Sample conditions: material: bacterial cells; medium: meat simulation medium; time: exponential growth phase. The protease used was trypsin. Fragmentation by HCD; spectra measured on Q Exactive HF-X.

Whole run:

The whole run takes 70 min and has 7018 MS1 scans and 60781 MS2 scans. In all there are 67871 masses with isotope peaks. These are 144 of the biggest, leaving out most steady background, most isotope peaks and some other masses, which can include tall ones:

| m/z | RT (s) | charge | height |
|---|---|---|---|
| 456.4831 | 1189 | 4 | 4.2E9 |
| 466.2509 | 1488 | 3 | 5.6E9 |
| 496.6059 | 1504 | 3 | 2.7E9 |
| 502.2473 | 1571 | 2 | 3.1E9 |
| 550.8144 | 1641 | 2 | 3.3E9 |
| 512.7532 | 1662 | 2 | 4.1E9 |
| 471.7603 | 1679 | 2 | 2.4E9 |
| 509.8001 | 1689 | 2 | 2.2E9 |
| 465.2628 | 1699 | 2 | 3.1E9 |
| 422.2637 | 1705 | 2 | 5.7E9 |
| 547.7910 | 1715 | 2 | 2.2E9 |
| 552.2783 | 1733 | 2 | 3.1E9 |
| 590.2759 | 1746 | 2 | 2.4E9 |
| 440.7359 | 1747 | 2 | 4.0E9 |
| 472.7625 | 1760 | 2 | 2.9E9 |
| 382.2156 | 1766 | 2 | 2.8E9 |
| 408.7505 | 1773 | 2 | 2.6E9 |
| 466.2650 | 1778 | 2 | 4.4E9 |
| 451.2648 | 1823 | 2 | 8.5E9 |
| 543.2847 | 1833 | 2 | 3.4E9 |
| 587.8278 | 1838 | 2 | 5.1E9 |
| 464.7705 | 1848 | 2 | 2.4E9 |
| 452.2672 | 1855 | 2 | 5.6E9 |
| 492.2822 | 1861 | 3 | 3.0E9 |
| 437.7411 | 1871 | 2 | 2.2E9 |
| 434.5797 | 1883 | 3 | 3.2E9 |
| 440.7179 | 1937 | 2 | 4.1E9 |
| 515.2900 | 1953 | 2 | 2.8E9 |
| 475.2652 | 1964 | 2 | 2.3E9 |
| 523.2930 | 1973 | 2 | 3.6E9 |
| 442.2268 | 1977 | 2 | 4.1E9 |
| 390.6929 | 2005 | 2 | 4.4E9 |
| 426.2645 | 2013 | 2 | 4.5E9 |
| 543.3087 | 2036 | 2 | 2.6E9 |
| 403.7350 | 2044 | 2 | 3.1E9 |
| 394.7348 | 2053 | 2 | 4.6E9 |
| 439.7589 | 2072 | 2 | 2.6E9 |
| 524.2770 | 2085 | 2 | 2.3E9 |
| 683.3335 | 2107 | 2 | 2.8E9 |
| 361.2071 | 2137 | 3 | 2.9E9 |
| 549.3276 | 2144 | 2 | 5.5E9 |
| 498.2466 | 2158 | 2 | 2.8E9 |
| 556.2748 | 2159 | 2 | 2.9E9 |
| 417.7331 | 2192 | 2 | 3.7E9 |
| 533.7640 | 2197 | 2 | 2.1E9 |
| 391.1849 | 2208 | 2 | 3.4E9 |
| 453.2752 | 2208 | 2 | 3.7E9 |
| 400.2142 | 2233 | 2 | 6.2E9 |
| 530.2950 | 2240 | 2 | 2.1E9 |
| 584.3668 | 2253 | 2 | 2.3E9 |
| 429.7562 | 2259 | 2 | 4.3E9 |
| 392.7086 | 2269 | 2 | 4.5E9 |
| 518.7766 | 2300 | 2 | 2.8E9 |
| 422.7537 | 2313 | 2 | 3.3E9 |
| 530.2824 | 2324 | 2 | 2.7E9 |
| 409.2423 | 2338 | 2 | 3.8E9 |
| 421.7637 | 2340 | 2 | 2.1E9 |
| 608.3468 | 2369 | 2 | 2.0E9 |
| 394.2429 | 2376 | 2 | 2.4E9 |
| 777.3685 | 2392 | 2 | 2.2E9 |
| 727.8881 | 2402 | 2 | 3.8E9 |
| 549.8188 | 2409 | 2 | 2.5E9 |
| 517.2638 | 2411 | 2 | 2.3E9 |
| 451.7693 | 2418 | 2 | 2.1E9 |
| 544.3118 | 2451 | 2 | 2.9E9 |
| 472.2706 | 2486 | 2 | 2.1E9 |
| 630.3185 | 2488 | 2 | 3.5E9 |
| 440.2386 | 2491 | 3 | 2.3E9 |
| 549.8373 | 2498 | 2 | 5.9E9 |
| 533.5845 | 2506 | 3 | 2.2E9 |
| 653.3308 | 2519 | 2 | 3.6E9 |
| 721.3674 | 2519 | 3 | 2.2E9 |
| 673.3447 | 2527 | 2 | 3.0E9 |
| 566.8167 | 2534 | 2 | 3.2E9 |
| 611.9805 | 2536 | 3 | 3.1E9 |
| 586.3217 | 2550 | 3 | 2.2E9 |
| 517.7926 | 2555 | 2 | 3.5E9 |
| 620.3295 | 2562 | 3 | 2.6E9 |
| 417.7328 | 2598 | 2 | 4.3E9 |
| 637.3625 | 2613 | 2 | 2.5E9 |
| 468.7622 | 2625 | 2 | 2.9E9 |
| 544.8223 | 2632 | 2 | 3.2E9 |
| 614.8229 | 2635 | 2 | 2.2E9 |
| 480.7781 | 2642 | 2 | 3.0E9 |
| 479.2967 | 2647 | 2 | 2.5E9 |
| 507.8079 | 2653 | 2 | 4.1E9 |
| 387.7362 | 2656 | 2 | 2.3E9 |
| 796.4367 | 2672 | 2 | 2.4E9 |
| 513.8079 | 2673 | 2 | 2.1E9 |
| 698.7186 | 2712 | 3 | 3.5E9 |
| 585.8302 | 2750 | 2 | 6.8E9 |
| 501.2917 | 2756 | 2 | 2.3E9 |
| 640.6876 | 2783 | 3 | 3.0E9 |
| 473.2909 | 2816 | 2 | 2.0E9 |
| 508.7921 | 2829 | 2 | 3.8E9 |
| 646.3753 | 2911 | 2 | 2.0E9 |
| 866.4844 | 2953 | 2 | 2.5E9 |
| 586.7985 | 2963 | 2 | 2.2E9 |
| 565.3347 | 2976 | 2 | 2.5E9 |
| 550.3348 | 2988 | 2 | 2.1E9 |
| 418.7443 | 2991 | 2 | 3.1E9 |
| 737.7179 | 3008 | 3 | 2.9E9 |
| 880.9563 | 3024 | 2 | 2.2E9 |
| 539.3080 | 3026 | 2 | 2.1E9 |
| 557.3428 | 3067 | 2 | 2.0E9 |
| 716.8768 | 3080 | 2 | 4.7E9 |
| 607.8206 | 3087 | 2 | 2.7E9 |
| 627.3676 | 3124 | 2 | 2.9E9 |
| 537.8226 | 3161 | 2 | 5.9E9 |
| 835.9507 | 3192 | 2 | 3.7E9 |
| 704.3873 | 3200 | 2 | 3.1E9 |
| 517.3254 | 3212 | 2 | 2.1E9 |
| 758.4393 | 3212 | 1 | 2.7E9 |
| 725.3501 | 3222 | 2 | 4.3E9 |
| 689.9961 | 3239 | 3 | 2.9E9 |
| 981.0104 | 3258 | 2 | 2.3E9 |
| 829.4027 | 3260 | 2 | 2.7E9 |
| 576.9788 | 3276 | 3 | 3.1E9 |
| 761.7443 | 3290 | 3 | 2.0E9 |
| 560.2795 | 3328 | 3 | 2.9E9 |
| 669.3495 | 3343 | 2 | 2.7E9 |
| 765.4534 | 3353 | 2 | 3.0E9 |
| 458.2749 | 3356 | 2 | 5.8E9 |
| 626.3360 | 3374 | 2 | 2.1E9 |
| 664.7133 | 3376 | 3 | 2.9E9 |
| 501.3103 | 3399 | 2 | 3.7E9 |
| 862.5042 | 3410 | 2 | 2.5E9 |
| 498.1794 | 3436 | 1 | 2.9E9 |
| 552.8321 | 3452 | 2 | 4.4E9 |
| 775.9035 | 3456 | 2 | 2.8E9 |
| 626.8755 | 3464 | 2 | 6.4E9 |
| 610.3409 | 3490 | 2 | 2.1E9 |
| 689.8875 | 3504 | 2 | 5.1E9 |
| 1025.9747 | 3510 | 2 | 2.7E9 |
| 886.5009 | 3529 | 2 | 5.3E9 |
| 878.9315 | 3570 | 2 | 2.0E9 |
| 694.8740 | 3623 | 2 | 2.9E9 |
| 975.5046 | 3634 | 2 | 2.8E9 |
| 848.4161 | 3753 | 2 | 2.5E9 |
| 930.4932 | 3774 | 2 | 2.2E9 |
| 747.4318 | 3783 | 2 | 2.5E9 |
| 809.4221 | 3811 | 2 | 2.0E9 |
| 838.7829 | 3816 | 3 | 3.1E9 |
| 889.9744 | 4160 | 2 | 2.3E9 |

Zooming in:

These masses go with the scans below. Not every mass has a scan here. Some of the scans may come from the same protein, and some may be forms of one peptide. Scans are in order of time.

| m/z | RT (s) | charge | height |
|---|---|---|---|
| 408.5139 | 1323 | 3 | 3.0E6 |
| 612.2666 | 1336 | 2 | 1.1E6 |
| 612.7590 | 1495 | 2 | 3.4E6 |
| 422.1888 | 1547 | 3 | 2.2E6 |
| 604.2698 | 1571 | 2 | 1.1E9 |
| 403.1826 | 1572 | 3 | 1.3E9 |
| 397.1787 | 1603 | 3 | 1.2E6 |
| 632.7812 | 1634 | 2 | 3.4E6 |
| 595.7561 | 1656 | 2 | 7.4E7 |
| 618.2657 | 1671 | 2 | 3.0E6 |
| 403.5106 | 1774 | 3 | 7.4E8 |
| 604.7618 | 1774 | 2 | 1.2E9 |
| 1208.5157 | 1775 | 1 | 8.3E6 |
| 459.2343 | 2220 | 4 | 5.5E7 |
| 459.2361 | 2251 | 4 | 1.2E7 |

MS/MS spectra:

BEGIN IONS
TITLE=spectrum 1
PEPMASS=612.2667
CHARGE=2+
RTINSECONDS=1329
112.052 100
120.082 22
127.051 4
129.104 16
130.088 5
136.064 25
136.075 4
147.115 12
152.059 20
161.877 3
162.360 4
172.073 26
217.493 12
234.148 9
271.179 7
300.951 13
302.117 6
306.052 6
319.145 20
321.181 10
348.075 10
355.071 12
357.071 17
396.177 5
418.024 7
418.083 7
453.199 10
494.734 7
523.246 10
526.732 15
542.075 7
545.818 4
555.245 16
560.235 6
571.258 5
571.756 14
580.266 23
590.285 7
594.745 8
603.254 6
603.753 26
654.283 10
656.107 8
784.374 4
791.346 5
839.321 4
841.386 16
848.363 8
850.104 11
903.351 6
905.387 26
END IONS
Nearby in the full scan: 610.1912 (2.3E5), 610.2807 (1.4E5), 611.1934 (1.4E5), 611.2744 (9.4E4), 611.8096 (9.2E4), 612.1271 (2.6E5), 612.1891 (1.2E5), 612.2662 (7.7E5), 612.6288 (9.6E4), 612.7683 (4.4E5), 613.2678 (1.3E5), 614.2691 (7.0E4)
Peptide: NGFGGHAM(+15.99)DSSK
Conf.: 0.99
Protein: Decarboxylating 6-phosphogluconate dehydrogenase (gnd, A0AB35G114)
Fragment matches:
120.08,Imm-F
129.10,y(1)-H2O
130.09,y(1)-NH3
147.12,y(1)
172.07,b(2)
234.15,y(2)
302.12,b(3)-NH3
319.15,b(3)
321.18,y(3)
396.18,y(7)++
453.20,y(9)++
494.73,y(10)-CH4SO++
523.25,y(11)-CH4SO++
526.73,y(10)++
555.25,y(11)++
580.27,precursor-CH4SO++
590.29,y(6)-CH4SO
603.25,precursor-H2O++
603.75,precursor-NH3++
654.28,y(6)
784.37,y(8)-CH4SO
791.35,y(7)
841.39,y(9)-CH4SO
848.36,y(8)
903.35,b(9)
905.39,y(9)

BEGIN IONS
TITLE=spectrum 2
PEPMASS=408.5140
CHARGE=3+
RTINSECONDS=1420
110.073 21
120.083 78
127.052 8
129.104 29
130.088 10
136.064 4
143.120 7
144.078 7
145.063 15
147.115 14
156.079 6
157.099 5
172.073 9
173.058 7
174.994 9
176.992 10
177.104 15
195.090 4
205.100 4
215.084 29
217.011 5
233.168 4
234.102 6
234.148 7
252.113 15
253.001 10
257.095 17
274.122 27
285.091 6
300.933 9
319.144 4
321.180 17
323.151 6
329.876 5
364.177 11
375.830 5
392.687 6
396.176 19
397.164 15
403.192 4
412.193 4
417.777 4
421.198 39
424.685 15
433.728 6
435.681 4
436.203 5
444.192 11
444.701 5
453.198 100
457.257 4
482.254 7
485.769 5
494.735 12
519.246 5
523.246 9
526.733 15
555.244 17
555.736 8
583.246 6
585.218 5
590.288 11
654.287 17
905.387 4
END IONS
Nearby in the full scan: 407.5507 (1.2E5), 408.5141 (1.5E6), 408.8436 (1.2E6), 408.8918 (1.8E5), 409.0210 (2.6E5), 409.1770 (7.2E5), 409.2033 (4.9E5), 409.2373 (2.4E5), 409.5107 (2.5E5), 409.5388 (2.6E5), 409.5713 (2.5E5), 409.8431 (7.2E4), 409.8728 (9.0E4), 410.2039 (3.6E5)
Same neutral mass as scan 1, at another charge, but 2 min later. Shared peaks include scan 1's y(2), y(3), y(6), y(7)++, y(9), y(9)++, y(10)++ and y(11)++.
Peptide: NGFGGHAM(+15.99)DSSK
Conf.: 0.99
Protein: Decarboxylating 6-phosphogluconate dehydrogenase (gnd, A0AB35G114)
Fragment matches:
110.07,Imm-H
120.08,Imm-F
129.10,y(1)-H2O
130.09,y(1)-NH3
144.08,a(2)
147.12,y(1)
172.07,b(2)
177.10,GF-CO internal
195.09,GH internal
205.10,GF internal
234.15,y(2)
252.11,GGH internal
319.14,b(3)
321.18,y(3)
323.15,GGHA internal
364.18,y(7)-CH4SO++
392.69,y(8)-CH4SO++
396.18,y(7)++
421.20,y(9)-CH4SO++
424.69,y(8)++
444.19,y(9)-H2O++
453.20,y(9)++
494.74,y(10)-CH4SO++
519.25,y(5)-CH4SO
523.25,y(11)-CH4SO++
526.73,y(10)++
555.24,y(11)++
583.25,y(5)
590.29,y(6)-CH4SO
654.29,y(6)
905.39,y(9)

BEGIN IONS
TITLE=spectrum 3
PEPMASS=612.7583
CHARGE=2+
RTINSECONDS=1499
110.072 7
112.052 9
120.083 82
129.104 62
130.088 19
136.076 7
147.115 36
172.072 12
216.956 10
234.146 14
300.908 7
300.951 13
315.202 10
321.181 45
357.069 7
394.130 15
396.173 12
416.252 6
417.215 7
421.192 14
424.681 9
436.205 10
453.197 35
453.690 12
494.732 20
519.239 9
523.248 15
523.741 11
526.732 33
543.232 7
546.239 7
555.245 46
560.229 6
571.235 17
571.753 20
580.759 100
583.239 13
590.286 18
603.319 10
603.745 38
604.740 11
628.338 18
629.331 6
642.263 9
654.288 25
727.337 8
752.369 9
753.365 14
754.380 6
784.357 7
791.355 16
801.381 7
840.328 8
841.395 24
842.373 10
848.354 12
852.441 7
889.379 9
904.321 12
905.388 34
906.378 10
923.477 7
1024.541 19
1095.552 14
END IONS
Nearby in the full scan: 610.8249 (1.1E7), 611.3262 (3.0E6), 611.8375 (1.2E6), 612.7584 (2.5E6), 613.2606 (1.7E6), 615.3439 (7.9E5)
Relative to scan 2, this peptide measures about 0.98 Da heavier. Shared peaks include that scan's y(5), y(6), y(7)++, y(8)++, y(9), y(9)++, y(10)++ and y(11)++.
Peptide: N(+0.98)GFGGHAM(+15.99)DSSK
Conf.: 0.99
Protein: Decarboxylating 6-phosphogluconate dehydrogenase (gnd, A0AB35G114)
Fragment matches:
110.07,Imm-H
120.08,Imm-F
129.10,y(1)-H2O
130.09,y(1)-NH3
147.12,y(1)
234.15,y(2)
321.18,y(3)
396.17,y(7)++
424.68,y(8)++
436.21,y(4)
453.20,y(9)++
494.73,y(10)-CH4SO++
526.73,y(10)++
543.23,a(6)
546.24,y(11)-H2O++
555.25,y(11)++
571.24,b(6)
580.76,precursor-CH4SO++
583.24,y(5)
590.29,y(6)-CH4SO
603.75,precursor-H2O++
642.26,b(7)
654.29,y(6)
727.34,y(7)-CH4SO
791.36,y(7)
840.33,b(9)-CH4SO
848.35,y(8)
904.32,b(9)
905.39,y(9)

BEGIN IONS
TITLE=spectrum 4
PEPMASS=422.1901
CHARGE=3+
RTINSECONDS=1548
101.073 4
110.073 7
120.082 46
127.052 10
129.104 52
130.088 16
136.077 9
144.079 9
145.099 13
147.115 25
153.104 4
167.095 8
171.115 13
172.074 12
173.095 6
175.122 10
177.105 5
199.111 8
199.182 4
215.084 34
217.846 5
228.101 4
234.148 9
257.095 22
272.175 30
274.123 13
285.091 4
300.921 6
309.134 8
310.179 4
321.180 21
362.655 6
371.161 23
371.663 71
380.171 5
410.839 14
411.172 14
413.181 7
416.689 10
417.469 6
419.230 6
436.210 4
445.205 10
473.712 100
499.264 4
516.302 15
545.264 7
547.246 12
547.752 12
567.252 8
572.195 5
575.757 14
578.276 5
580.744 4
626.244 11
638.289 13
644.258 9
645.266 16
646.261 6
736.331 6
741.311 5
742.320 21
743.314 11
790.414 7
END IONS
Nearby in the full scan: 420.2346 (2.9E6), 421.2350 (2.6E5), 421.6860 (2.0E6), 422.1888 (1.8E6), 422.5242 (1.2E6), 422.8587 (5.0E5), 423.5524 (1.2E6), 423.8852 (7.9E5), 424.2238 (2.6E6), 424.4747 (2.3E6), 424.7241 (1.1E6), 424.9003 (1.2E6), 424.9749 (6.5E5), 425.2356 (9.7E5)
Compared with scan 2, this peptide measures about 41.03 Da heavier. Shared peaks include scan 2's b(2), y(1), y(2) and y(3). Shifted by that mass, divided by the ion's charge: scan 2's y(7)++ to 416.69, y(8)++ to 445.21, y(9)++ to 473.71, y(10)++ to 547.25, y(11)++ to 575.76.
Peptide: NGFGGH(+57.02)AMDSSK
Conf.: 0.75
Other possibilities: something unlisted, probability 0.25
Protein: Decarboxylating 6-phosphogluconate dehydrogenase (gnd, A0AB35G114), if the peptide is right
Fragment matches:
110.07,Imm-H
120.08,Imm-F
129.10,y(1)-H2O
130.09,y(1)-NH3
144.08,a(2)
147.12,y(1)
172.07,b(2)
234.15,y(2)
309.13,GGH(+57.02) internal
321.18,y(3)
380.17,GGH(+57.02)A internal
416.69,y(7)++
436.21,y(4)
445.21,y(8)++
473.71,y(9)++
547.25,y(10)++
547.75,y(10)++ isotope
567.25,y(5)
575.76,y(11)++
638.29,y(6)

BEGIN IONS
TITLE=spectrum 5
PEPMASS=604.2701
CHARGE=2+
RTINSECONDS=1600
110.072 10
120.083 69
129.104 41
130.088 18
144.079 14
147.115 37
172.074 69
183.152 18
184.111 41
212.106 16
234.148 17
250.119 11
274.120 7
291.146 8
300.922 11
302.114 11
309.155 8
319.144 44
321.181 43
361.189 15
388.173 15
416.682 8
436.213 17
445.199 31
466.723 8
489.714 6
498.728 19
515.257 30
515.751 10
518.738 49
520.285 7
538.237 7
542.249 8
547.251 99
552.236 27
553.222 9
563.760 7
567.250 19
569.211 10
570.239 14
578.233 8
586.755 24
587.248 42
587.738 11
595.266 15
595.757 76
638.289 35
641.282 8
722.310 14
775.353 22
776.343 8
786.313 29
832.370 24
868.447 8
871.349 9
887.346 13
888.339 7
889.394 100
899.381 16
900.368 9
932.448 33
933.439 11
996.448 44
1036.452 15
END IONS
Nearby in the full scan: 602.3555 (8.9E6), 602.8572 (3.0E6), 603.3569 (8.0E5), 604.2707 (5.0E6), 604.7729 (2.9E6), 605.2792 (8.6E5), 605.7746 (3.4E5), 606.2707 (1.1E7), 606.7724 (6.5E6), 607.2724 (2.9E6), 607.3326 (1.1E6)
Compared with scan 1, the neutral mass is about 15.99 Da lighter. The peaks in common include that scan's b(2), b(3), y(1), y(2) and y(3). Shifted by that mass, divided by the ion's charge: scan 1's b(9) to 887.35, y(6) to 638.29, y(7) to 775.35, y(7)++ to 388.17, y(8) to 832.37.
Peptide: NGFGGHAMDSSK
Conf.: 0.99
Protein: Decarboxylating 6-phosphogluconate dehydrogenase (gnd, A0AB35G114)
Fragment matches:
110.07,Imm-H
120.08,Imm-F
129.10,y(1)-H2O
130.09,y(1)-NH3
144.08,a(2)
147.12,y(1)
172.07,b(2)
234.15,y(2)
291.15,a(3)
302.11,b(3)-NH3
319.14,b(3)
321.18,y(3)
388.17,y(7)++
416.68,y(8)++
436.21,y(4)
445.20,y(9)++
518.74,y(10)++
538.24,y(11)-H2O++
542.25,a(6)
547.25,y(11)++
552.24,b(6)-H2O
553.22,b(6)-NH3
567.25,y(5)
570.24,b(6)
595.27,precursor-H2O++
595.76,precursor-NH3++
638.29,y(6)
641.28,b(7)
775.35,y(7)
832.37,y(8)
887.35,b(9)
889.39,y(9)
1036.45,y(10)

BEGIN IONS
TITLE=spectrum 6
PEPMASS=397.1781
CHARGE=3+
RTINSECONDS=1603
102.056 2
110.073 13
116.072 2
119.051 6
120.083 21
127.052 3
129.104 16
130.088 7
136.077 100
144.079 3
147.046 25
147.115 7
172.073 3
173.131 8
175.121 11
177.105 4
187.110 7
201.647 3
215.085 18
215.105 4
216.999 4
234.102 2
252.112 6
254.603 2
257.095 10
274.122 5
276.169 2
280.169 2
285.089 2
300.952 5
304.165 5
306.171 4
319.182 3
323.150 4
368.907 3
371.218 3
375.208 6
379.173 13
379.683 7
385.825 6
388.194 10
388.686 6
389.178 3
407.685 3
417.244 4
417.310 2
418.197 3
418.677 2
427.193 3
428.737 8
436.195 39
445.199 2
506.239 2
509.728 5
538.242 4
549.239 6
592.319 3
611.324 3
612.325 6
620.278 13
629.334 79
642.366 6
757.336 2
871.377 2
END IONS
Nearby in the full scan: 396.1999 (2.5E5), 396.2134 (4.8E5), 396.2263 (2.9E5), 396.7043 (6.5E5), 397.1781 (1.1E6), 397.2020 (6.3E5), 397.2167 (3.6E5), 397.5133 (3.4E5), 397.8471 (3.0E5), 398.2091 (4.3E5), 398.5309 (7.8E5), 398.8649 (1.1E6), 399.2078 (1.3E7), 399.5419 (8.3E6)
Peptide: NGFGGHAMD(-18.01)SSK
Conf.: 0.30
Other possibilities: NGFGGHAMDS(-18.01)SK, probability 0.30; NGFGGHAMDSS(-18.01)K, probability 0.30
Positional isomers that this scan does not fully resolve.
Protein: Decarboxylating 6-phosphogluconate dehydrogenase (gnd, A0AB35G114)
Fragment matches, assuming the first:
110.07,Imm-H
120.08,Imm-F
129.10,y(1)-H2O
130.09,y(1)-NH3
144.08,a(2)
147.12,y(1)
172.07,b(2)
252.11,GGH internal
323.15,GGHA internal
379.17,y(7)++
407.69,y(8)++
418.20,y(4)
427.19,y(9)-H2O++
436.20,y(9)++
509.73,y(10)++
538.24,y(11)++
549.24,y(5)
620.28,y(6)
757.34,y(7)
871.38,y(9)

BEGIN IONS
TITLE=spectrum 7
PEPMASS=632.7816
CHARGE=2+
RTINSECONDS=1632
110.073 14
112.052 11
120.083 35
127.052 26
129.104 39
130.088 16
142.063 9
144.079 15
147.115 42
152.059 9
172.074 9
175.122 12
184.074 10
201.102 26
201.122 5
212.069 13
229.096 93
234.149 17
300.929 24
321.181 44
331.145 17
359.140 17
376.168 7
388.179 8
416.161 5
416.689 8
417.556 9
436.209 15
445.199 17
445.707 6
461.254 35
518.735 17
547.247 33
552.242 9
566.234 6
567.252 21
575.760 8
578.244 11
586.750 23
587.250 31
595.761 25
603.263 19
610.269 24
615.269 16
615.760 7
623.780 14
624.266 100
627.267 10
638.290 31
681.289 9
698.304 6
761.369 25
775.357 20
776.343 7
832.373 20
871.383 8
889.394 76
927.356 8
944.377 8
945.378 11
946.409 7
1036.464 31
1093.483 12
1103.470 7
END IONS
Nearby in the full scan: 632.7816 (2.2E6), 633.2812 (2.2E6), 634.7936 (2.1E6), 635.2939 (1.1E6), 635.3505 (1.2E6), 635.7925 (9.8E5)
Compared with scan 5, the neutral mass is about 57.02 Da heavier. Recurring here: that scan's y(7)++, y(8), y(8)++, y(9), y(9)++, y(10), y(10)++ and y(11)++. Moved by the same mass: that scan's b(2) to 229.10, b(3) to 376.17, b(6) to 627.27, b(7) to 698.30, b(9) to 944.38.
Peptide: (+57.02)-NGFGGHAMDSSK
Conf.: 0.75
Other possibilities: something unlisted, probability 0.25
Protein: Decarboxylating 6-phosphogluconate dehydrogenase (gnd, A0AB35G114), if the peptide is right
Fragment matches:
110.07,Imm-H
120.08,Imm-F
129.10,y(1)-H2O
130.09,y(1)-NH3
144.08,a(1)
147.12,y(1)
172.07,b(1)
201.10,a(2)
212.07,b(2)-NH3
229.10,b(2)
234.15,y(2)
321.18,y(3)
359.14,b(3)-NH3
376.17,b(3)
388.18,y(7)++
416.16,b(4)-NH3
416.69,y(8)++
436.21,y(4)
445.20,y(9)++
518.74,y(10)++
547.25,y(11)++
567.25,y(5)
623.78,precursor-H2O++
624.27,precursor-NH3++
627.27,b(6)
638.29,y(6)
681.29,b(7)-NH3
698.30,b(7)
775.36,y(7)
832.37,y(8)
871.38,y(9)-H2O
889.39,y(9)
927.36,b(9)-NH3
944.38,b(9)
1036.46,y(10)
1093.48,y(11)

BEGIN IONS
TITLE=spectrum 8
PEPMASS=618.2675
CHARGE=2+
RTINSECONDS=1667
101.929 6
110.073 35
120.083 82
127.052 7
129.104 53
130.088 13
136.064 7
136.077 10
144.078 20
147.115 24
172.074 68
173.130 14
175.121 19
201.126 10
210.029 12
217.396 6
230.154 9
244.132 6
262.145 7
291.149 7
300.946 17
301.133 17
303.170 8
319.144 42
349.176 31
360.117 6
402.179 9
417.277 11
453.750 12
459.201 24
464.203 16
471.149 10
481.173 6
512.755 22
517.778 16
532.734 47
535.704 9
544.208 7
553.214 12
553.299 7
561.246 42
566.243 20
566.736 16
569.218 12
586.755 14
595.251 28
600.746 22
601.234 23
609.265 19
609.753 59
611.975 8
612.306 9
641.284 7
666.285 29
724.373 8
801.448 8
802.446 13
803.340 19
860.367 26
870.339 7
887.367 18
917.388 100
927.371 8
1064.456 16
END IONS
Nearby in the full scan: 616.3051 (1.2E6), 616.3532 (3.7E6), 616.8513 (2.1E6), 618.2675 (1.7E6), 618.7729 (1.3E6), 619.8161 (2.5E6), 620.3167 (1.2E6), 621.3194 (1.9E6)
Relative to scan 5, the neutral mass is about 27.99 Da heavier. Recurring here: scan 5's b(2), b(3), b(7) and y(1). Shifted by that mass: that scan's y(2) to 262.15, y(3) to 349.18, y(4) to 464.20, y(5) to 595.25, y(6) to 666.29.
Peptide: NGFGGHAMDSS(+27.99)K
Conf.: 0.85
Other possibilities: something unlisted, probability 0.15
Protein: Decarboxylating 6-phosphogluconate dehydrogenase (gnd, A0AB35G114)
Fragment matches:
110.07,Imm-H
120.08,Imm-F
129.10,y(1)-H2O
130.09,y(1)-NH3
144.08,a(2)
147.12,y(1)
172.07,b(2)
244.13,y(2)-H2O
262.15,y(2)
291.15,a(3)
301.13,b(3)-H2O
319.14,b(3)
349.18,y(3)
402.18,y(7)++
459.20,y(9)++
464.20,y(4)
532.73,y(10)++
553.21,b(6)-NH3
561.25,y(11)++
595.25,y(5)
609.27,precursor-H2O++
609.75,precursor-NH3++
641.28,b(7)
666.29,y(6)
803.34,y(7)
860.37,y(8)
870.34,b(9)-NH3
887.37,b(9)
917.39,y(9)
1064.46,y(10)

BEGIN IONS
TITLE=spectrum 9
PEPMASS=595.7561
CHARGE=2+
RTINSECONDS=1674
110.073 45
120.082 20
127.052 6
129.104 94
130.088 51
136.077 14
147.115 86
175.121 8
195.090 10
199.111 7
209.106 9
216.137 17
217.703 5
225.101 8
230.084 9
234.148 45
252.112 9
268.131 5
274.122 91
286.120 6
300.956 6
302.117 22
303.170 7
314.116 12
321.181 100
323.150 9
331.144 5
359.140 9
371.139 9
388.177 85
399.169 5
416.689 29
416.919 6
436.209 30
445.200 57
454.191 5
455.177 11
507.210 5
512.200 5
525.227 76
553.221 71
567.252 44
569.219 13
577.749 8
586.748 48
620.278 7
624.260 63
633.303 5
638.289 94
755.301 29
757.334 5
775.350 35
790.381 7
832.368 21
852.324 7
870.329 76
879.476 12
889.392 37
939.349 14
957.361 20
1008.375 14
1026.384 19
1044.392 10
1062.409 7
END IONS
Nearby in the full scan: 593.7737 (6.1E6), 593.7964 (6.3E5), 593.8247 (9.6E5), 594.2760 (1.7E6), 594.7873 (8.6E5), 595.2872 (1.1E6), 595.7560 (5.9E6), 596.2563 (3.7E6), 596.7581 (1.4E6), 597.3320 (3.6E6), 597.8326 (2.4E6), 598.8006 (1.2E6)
Relative to scan 5, the neutral mass is about 17.03 Da lighter. Recurring here: scan 5's y(5), y(6), y(7), y(7)++, y(8), y(8)++, y(9) and y(9)++. Shifted by that mass: that scan's b(3) to 302.12, b(6) to 553.22, b(7) to 624.26, b(9) to 870.33.
Peptide: N(-17.03)GFGGHAMDSSK
Conf.: 0.70
Other possibilities: something unlisted, probability 0.30
Protein: Decarboxylating 6-phosphogluconate dehydrogenase (gnd, A0AB35G114), if the peptide is right
Fragment matches:
110.07,Imm-H
120.08,Imm-F
127.05,a(2)
129.10,y(1)-H2O
130.09,y(1)-NH3
147.12,y(1)
195.09,GH internal
209.11,HA internal
216.14,y(2)-H2O
234.15,y(2)
252.11,GGH internal
274.12,a(3)
302.12,b(3)
303.17,y(3)-H2O
321.18,y(3)
323.15,GGHA internal
331.14,a(4)
359.14,b(4)
388.18,y(7)++
416.69,y(8)++
436.21,y(4)
445.20,y(9)++
455.18,HAMD internal
525.23,a(6)
553.22,b(6)
567.25,y(5)
586.75,precursor-H2O++
620.28,y(6)-H2O
624.26,b(7)
638.29,y(6)
755.30,b(8)
757.33,y(7)-H2O
775.35,y(7)
832.37,y(8)
852.32,b(9)-H2O
870.33,b(9)
889.39,y(9)
939.35,b(10)-H2O
957.36,b(10)
1026.38,b(11)-H2O
1044.39,b(11)

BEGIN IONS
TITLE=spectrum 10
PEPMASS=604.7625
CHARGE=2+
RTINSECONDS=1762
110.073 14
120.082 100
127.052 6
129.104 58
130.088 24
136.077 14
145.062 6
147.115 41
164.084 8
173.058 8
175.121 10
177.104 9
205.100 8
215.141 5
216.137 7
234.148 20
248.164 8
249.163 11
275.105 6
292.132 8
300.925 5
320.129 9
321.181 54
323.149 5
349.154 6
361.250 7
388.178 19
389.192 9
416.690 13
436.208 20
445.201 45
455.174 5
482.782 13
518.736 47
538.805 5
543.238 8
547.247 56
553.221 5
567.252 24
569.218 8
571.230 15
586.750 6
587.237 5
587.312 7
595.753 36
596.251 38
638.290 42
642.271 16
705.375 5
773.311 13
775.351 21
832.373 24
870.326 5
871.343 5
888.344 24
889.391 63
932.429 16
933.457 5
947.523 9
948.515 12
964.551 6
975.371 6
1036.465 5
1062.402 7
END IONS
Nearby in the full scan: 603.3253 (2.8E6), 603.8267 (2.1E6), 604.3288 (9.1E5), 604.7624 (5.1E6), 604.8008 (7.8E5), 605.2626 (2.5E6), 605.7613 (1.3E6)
Relative to scan 5, this peptide measures about 0.98 Da heavier. The peaks in common include that scan's y(7)++, y(8), y(8)++, y(9), y(9)++, y(10), y(10)++ and y(11)++. Shifted by that mass: that scan's b(2) to 173.06, b(3) to 320.13, b(6) to 571.23, b(7) to 642.27, b(9) to 888.34.
Peptide: N(+0.98)GFGGHAMDSSK
Conf.: 0.99
Protein: Decarboxylating 6-phosphogluconate dehydrogenase (gnd, A0AB35G114)
Fragment matches:
110.07,Imm-H
120.08,Imm-F
129.10,y(1)-H2O
130.09,y(1)-NH3
145.06,a(2)
147.12,y(1)
173.06,b(2)
177.10,GF-CO internal
205.10,GF internal
216.14,y(2)-H2O
234.15,y(2)
292.13,a(3)
320.13,b(3)
321.18,y(3)
323.15,GGHA internal
388.18,y(7)++
416.69,y(8)++
436.21,y(4)
445.20,y(9)++
455.17,HAMD internal
518.74,y(10)++
543.24,a(6)
547.25,y(11)++
553.22,b(6)-H2O
567.25,y(5)
571.23,b(6)
595.75,precursor-H2O++
596.25,precursor-NH3++
638.29,y(6)
642.27,b(7)
773.31,b(8)
775.35,y(7)
832.37,y(8)
870.33,b(9)-H2O
888.34,b(9)
889.39,y(9)
975.37,b(10)
1036.47,y(10)
1062.40,b(11)

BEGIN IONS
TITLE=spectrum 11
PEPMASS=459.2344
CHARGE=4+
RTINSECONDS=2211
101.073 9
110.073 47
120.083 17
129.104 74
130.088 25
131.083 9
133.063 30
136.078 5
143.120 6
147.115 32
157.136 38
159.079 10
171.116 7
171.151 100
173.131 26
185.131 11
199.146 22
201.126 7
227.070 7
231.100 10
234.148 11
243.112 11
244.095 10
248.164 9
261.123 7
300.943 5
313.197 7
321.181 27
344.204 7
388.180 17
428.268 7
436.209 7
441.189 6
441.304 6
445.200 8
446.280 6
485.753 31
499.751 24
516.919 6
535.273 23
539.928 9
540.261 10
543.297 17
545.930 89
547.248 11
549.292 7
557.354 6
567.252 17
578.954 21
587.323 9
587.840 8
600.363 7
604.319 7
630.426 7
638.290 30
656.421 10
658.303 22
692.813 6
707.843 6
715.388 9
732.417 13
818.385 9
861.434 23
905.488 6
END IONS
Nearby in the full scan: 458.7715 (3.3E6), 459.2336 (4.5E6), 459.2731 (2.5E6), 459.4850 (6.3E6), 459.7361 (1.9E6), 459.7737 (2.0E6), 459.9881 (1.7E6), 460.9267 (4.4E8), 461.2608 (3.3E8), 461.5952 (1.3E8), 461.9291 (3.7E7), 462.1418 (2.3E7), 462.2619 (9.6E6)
Relative to scan 10, this peptide measures about 625.40 Da heavier. The peaks in common include that scan's y(2), y(3), y(4), y(5), y(6), y(7)++, y(9)++ and y(11)++.
Peptide: VVSALRN(+0.98)GFGGHAMDSSK
Conf.: 0.95
Protein: Decarboxylating 6-phosphogluconate dehydrogenase (gnd, A0AB35G114)
Fragment matches:
110.07,Imm-H
120.08,Imm-F
129.10,y(1)-H2O
130.09,y(1)-NH3
131.08,SA-CO internal
147.12,y(1)
157.14,AL-CO internal
159.08,SA internal
171.15,a(2)
185.13,AL internal
199.15,b(2)
234.15,y(2)
321.18,y(3)
388.18,y(7)++
428.27,SALR internal
436.21,y(4)
445.20,y(9)++
516.92,y(15)+++
545.93,y(16)+++
547.25,y(11)++
567.25,y(5)
578.95,y(17)+++
638.29,y(6)
818.39,y(16)++

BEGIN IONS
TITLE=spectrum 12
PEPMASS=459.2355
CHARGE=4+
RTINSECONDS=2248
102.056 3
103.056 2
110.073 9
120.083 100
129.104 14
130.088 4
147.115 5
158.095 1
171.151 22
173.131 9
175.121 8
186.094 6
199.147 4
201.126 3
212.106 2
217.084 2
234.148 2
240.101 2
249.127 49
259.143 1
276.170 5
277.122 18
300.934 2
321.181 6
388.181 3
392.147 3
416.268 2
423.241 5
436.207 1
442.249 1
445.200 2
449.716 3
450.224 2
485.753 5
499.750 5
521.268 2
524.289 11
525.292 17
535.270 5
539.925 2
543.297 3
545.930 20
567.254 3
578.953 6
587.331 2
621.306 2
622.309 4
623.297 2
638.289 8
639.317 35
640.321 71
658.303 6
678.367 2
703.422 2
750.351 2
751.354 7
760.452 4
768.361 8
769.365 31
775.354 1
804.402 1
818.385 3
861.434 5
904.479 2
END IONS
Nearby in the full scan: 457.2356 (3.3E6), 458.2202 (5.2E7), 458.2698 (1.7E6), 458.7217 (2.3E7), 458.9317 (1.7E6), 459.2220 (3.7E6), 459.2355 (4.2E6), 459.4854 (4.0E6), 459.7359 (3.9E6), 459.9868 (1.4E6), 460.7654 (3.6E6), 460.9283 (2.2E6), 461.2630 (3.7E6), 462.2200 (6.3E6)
Same precursor as scan 11. Shared peaks include that scan's y(4), y(5), y(6), y(7)++, y(9)++, y(16)++, y(16)+++ and y(17)+++.
Peptide: VVSALRN(+0.98)GFGGHAMDSSK
Conf.: 0.90
Protein: Decarboxylating 6-phosphogluconate dehydrogenase (gnd, A0AB35G114)
Fragment matches:
110.07,Imm-H
120.08,Imm-F
129.10,y(1)-H2O
130.09,y(1)-NH3
147.12,y(1)
171.15,a(2)
199.15,b(2)
234.15,y(2)
321.18,y(3)
388.18,y(7)++
436.21,y(4)
442.25,LRN(+0.98)G internal
445.20,y(9)++
545.93,y(16)+++
567.25,y(5)
578.95,y(17)+++
638.29,y(6)
775.35,y(7)
818.39,y(16)++

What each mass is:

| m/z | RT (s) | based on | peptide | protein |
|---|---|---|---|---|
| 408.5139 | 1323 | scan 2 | NGFGGHAM(+15.99)DSSK | gnd |
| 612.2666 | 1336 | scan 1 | NGFGGHAM(+15.99)DSSK | gnd |
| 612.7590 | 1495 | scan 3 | N(+0.98)GFGGHAM(+15.99)DSSK | gnd |
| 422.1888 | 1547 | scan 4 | NGFGGH(+57.02)AMDSSK (uncertain) | gnd, if the peptide is right |
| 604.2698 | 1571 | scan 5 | NGFGGHAMDSSK | gnd |
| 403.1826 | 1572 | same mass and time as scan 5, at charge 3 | NGFGGHAMDSSK | gnd |
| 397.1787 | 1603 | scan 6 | NGFGGHAMD(-18.01)SSK (site uncertain) | gnd |
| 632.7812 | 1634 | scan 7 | (+57.02)-NGFGGHAMDSSK (uncertain) | gnd, if the peptide is right |
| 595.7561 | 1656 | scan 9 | N(-17.03)GFGGHAMDSSK (uncertain) | gnd, if the peptide is right |
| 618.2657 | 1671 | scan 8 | NGFGGHAMDSS(+27.99)K | gnd |
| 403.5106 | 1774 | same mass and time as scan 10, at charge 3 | N(+0.98)GFGGHAMDSSK | gnd |
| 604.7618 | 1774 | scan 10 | N(+0.98)GFGGHAMDSSK | gnd |
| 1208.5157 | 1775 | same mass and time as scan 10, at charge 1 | N(+0.98)GFGGHAMDSSK | gnd |
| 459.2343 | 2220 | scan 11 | VVSALRN(+0.98)GFGGHAMDSSK | gnd |
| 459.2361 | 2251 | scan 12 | VVSALRN(+0.98)GFGGHAMDSSK | gnd |

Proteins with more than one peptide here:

- Scans 1, 2, 3, 5, 6, 8, 10, 11 and 12: 2 peptides of Decarboxylating 6-phosphogluconate dehydrogenase (gnd, A0AB35G114). These scans cover residues 285-302 of its 302 residues. Scans 4, 7 and 9 may belong here too.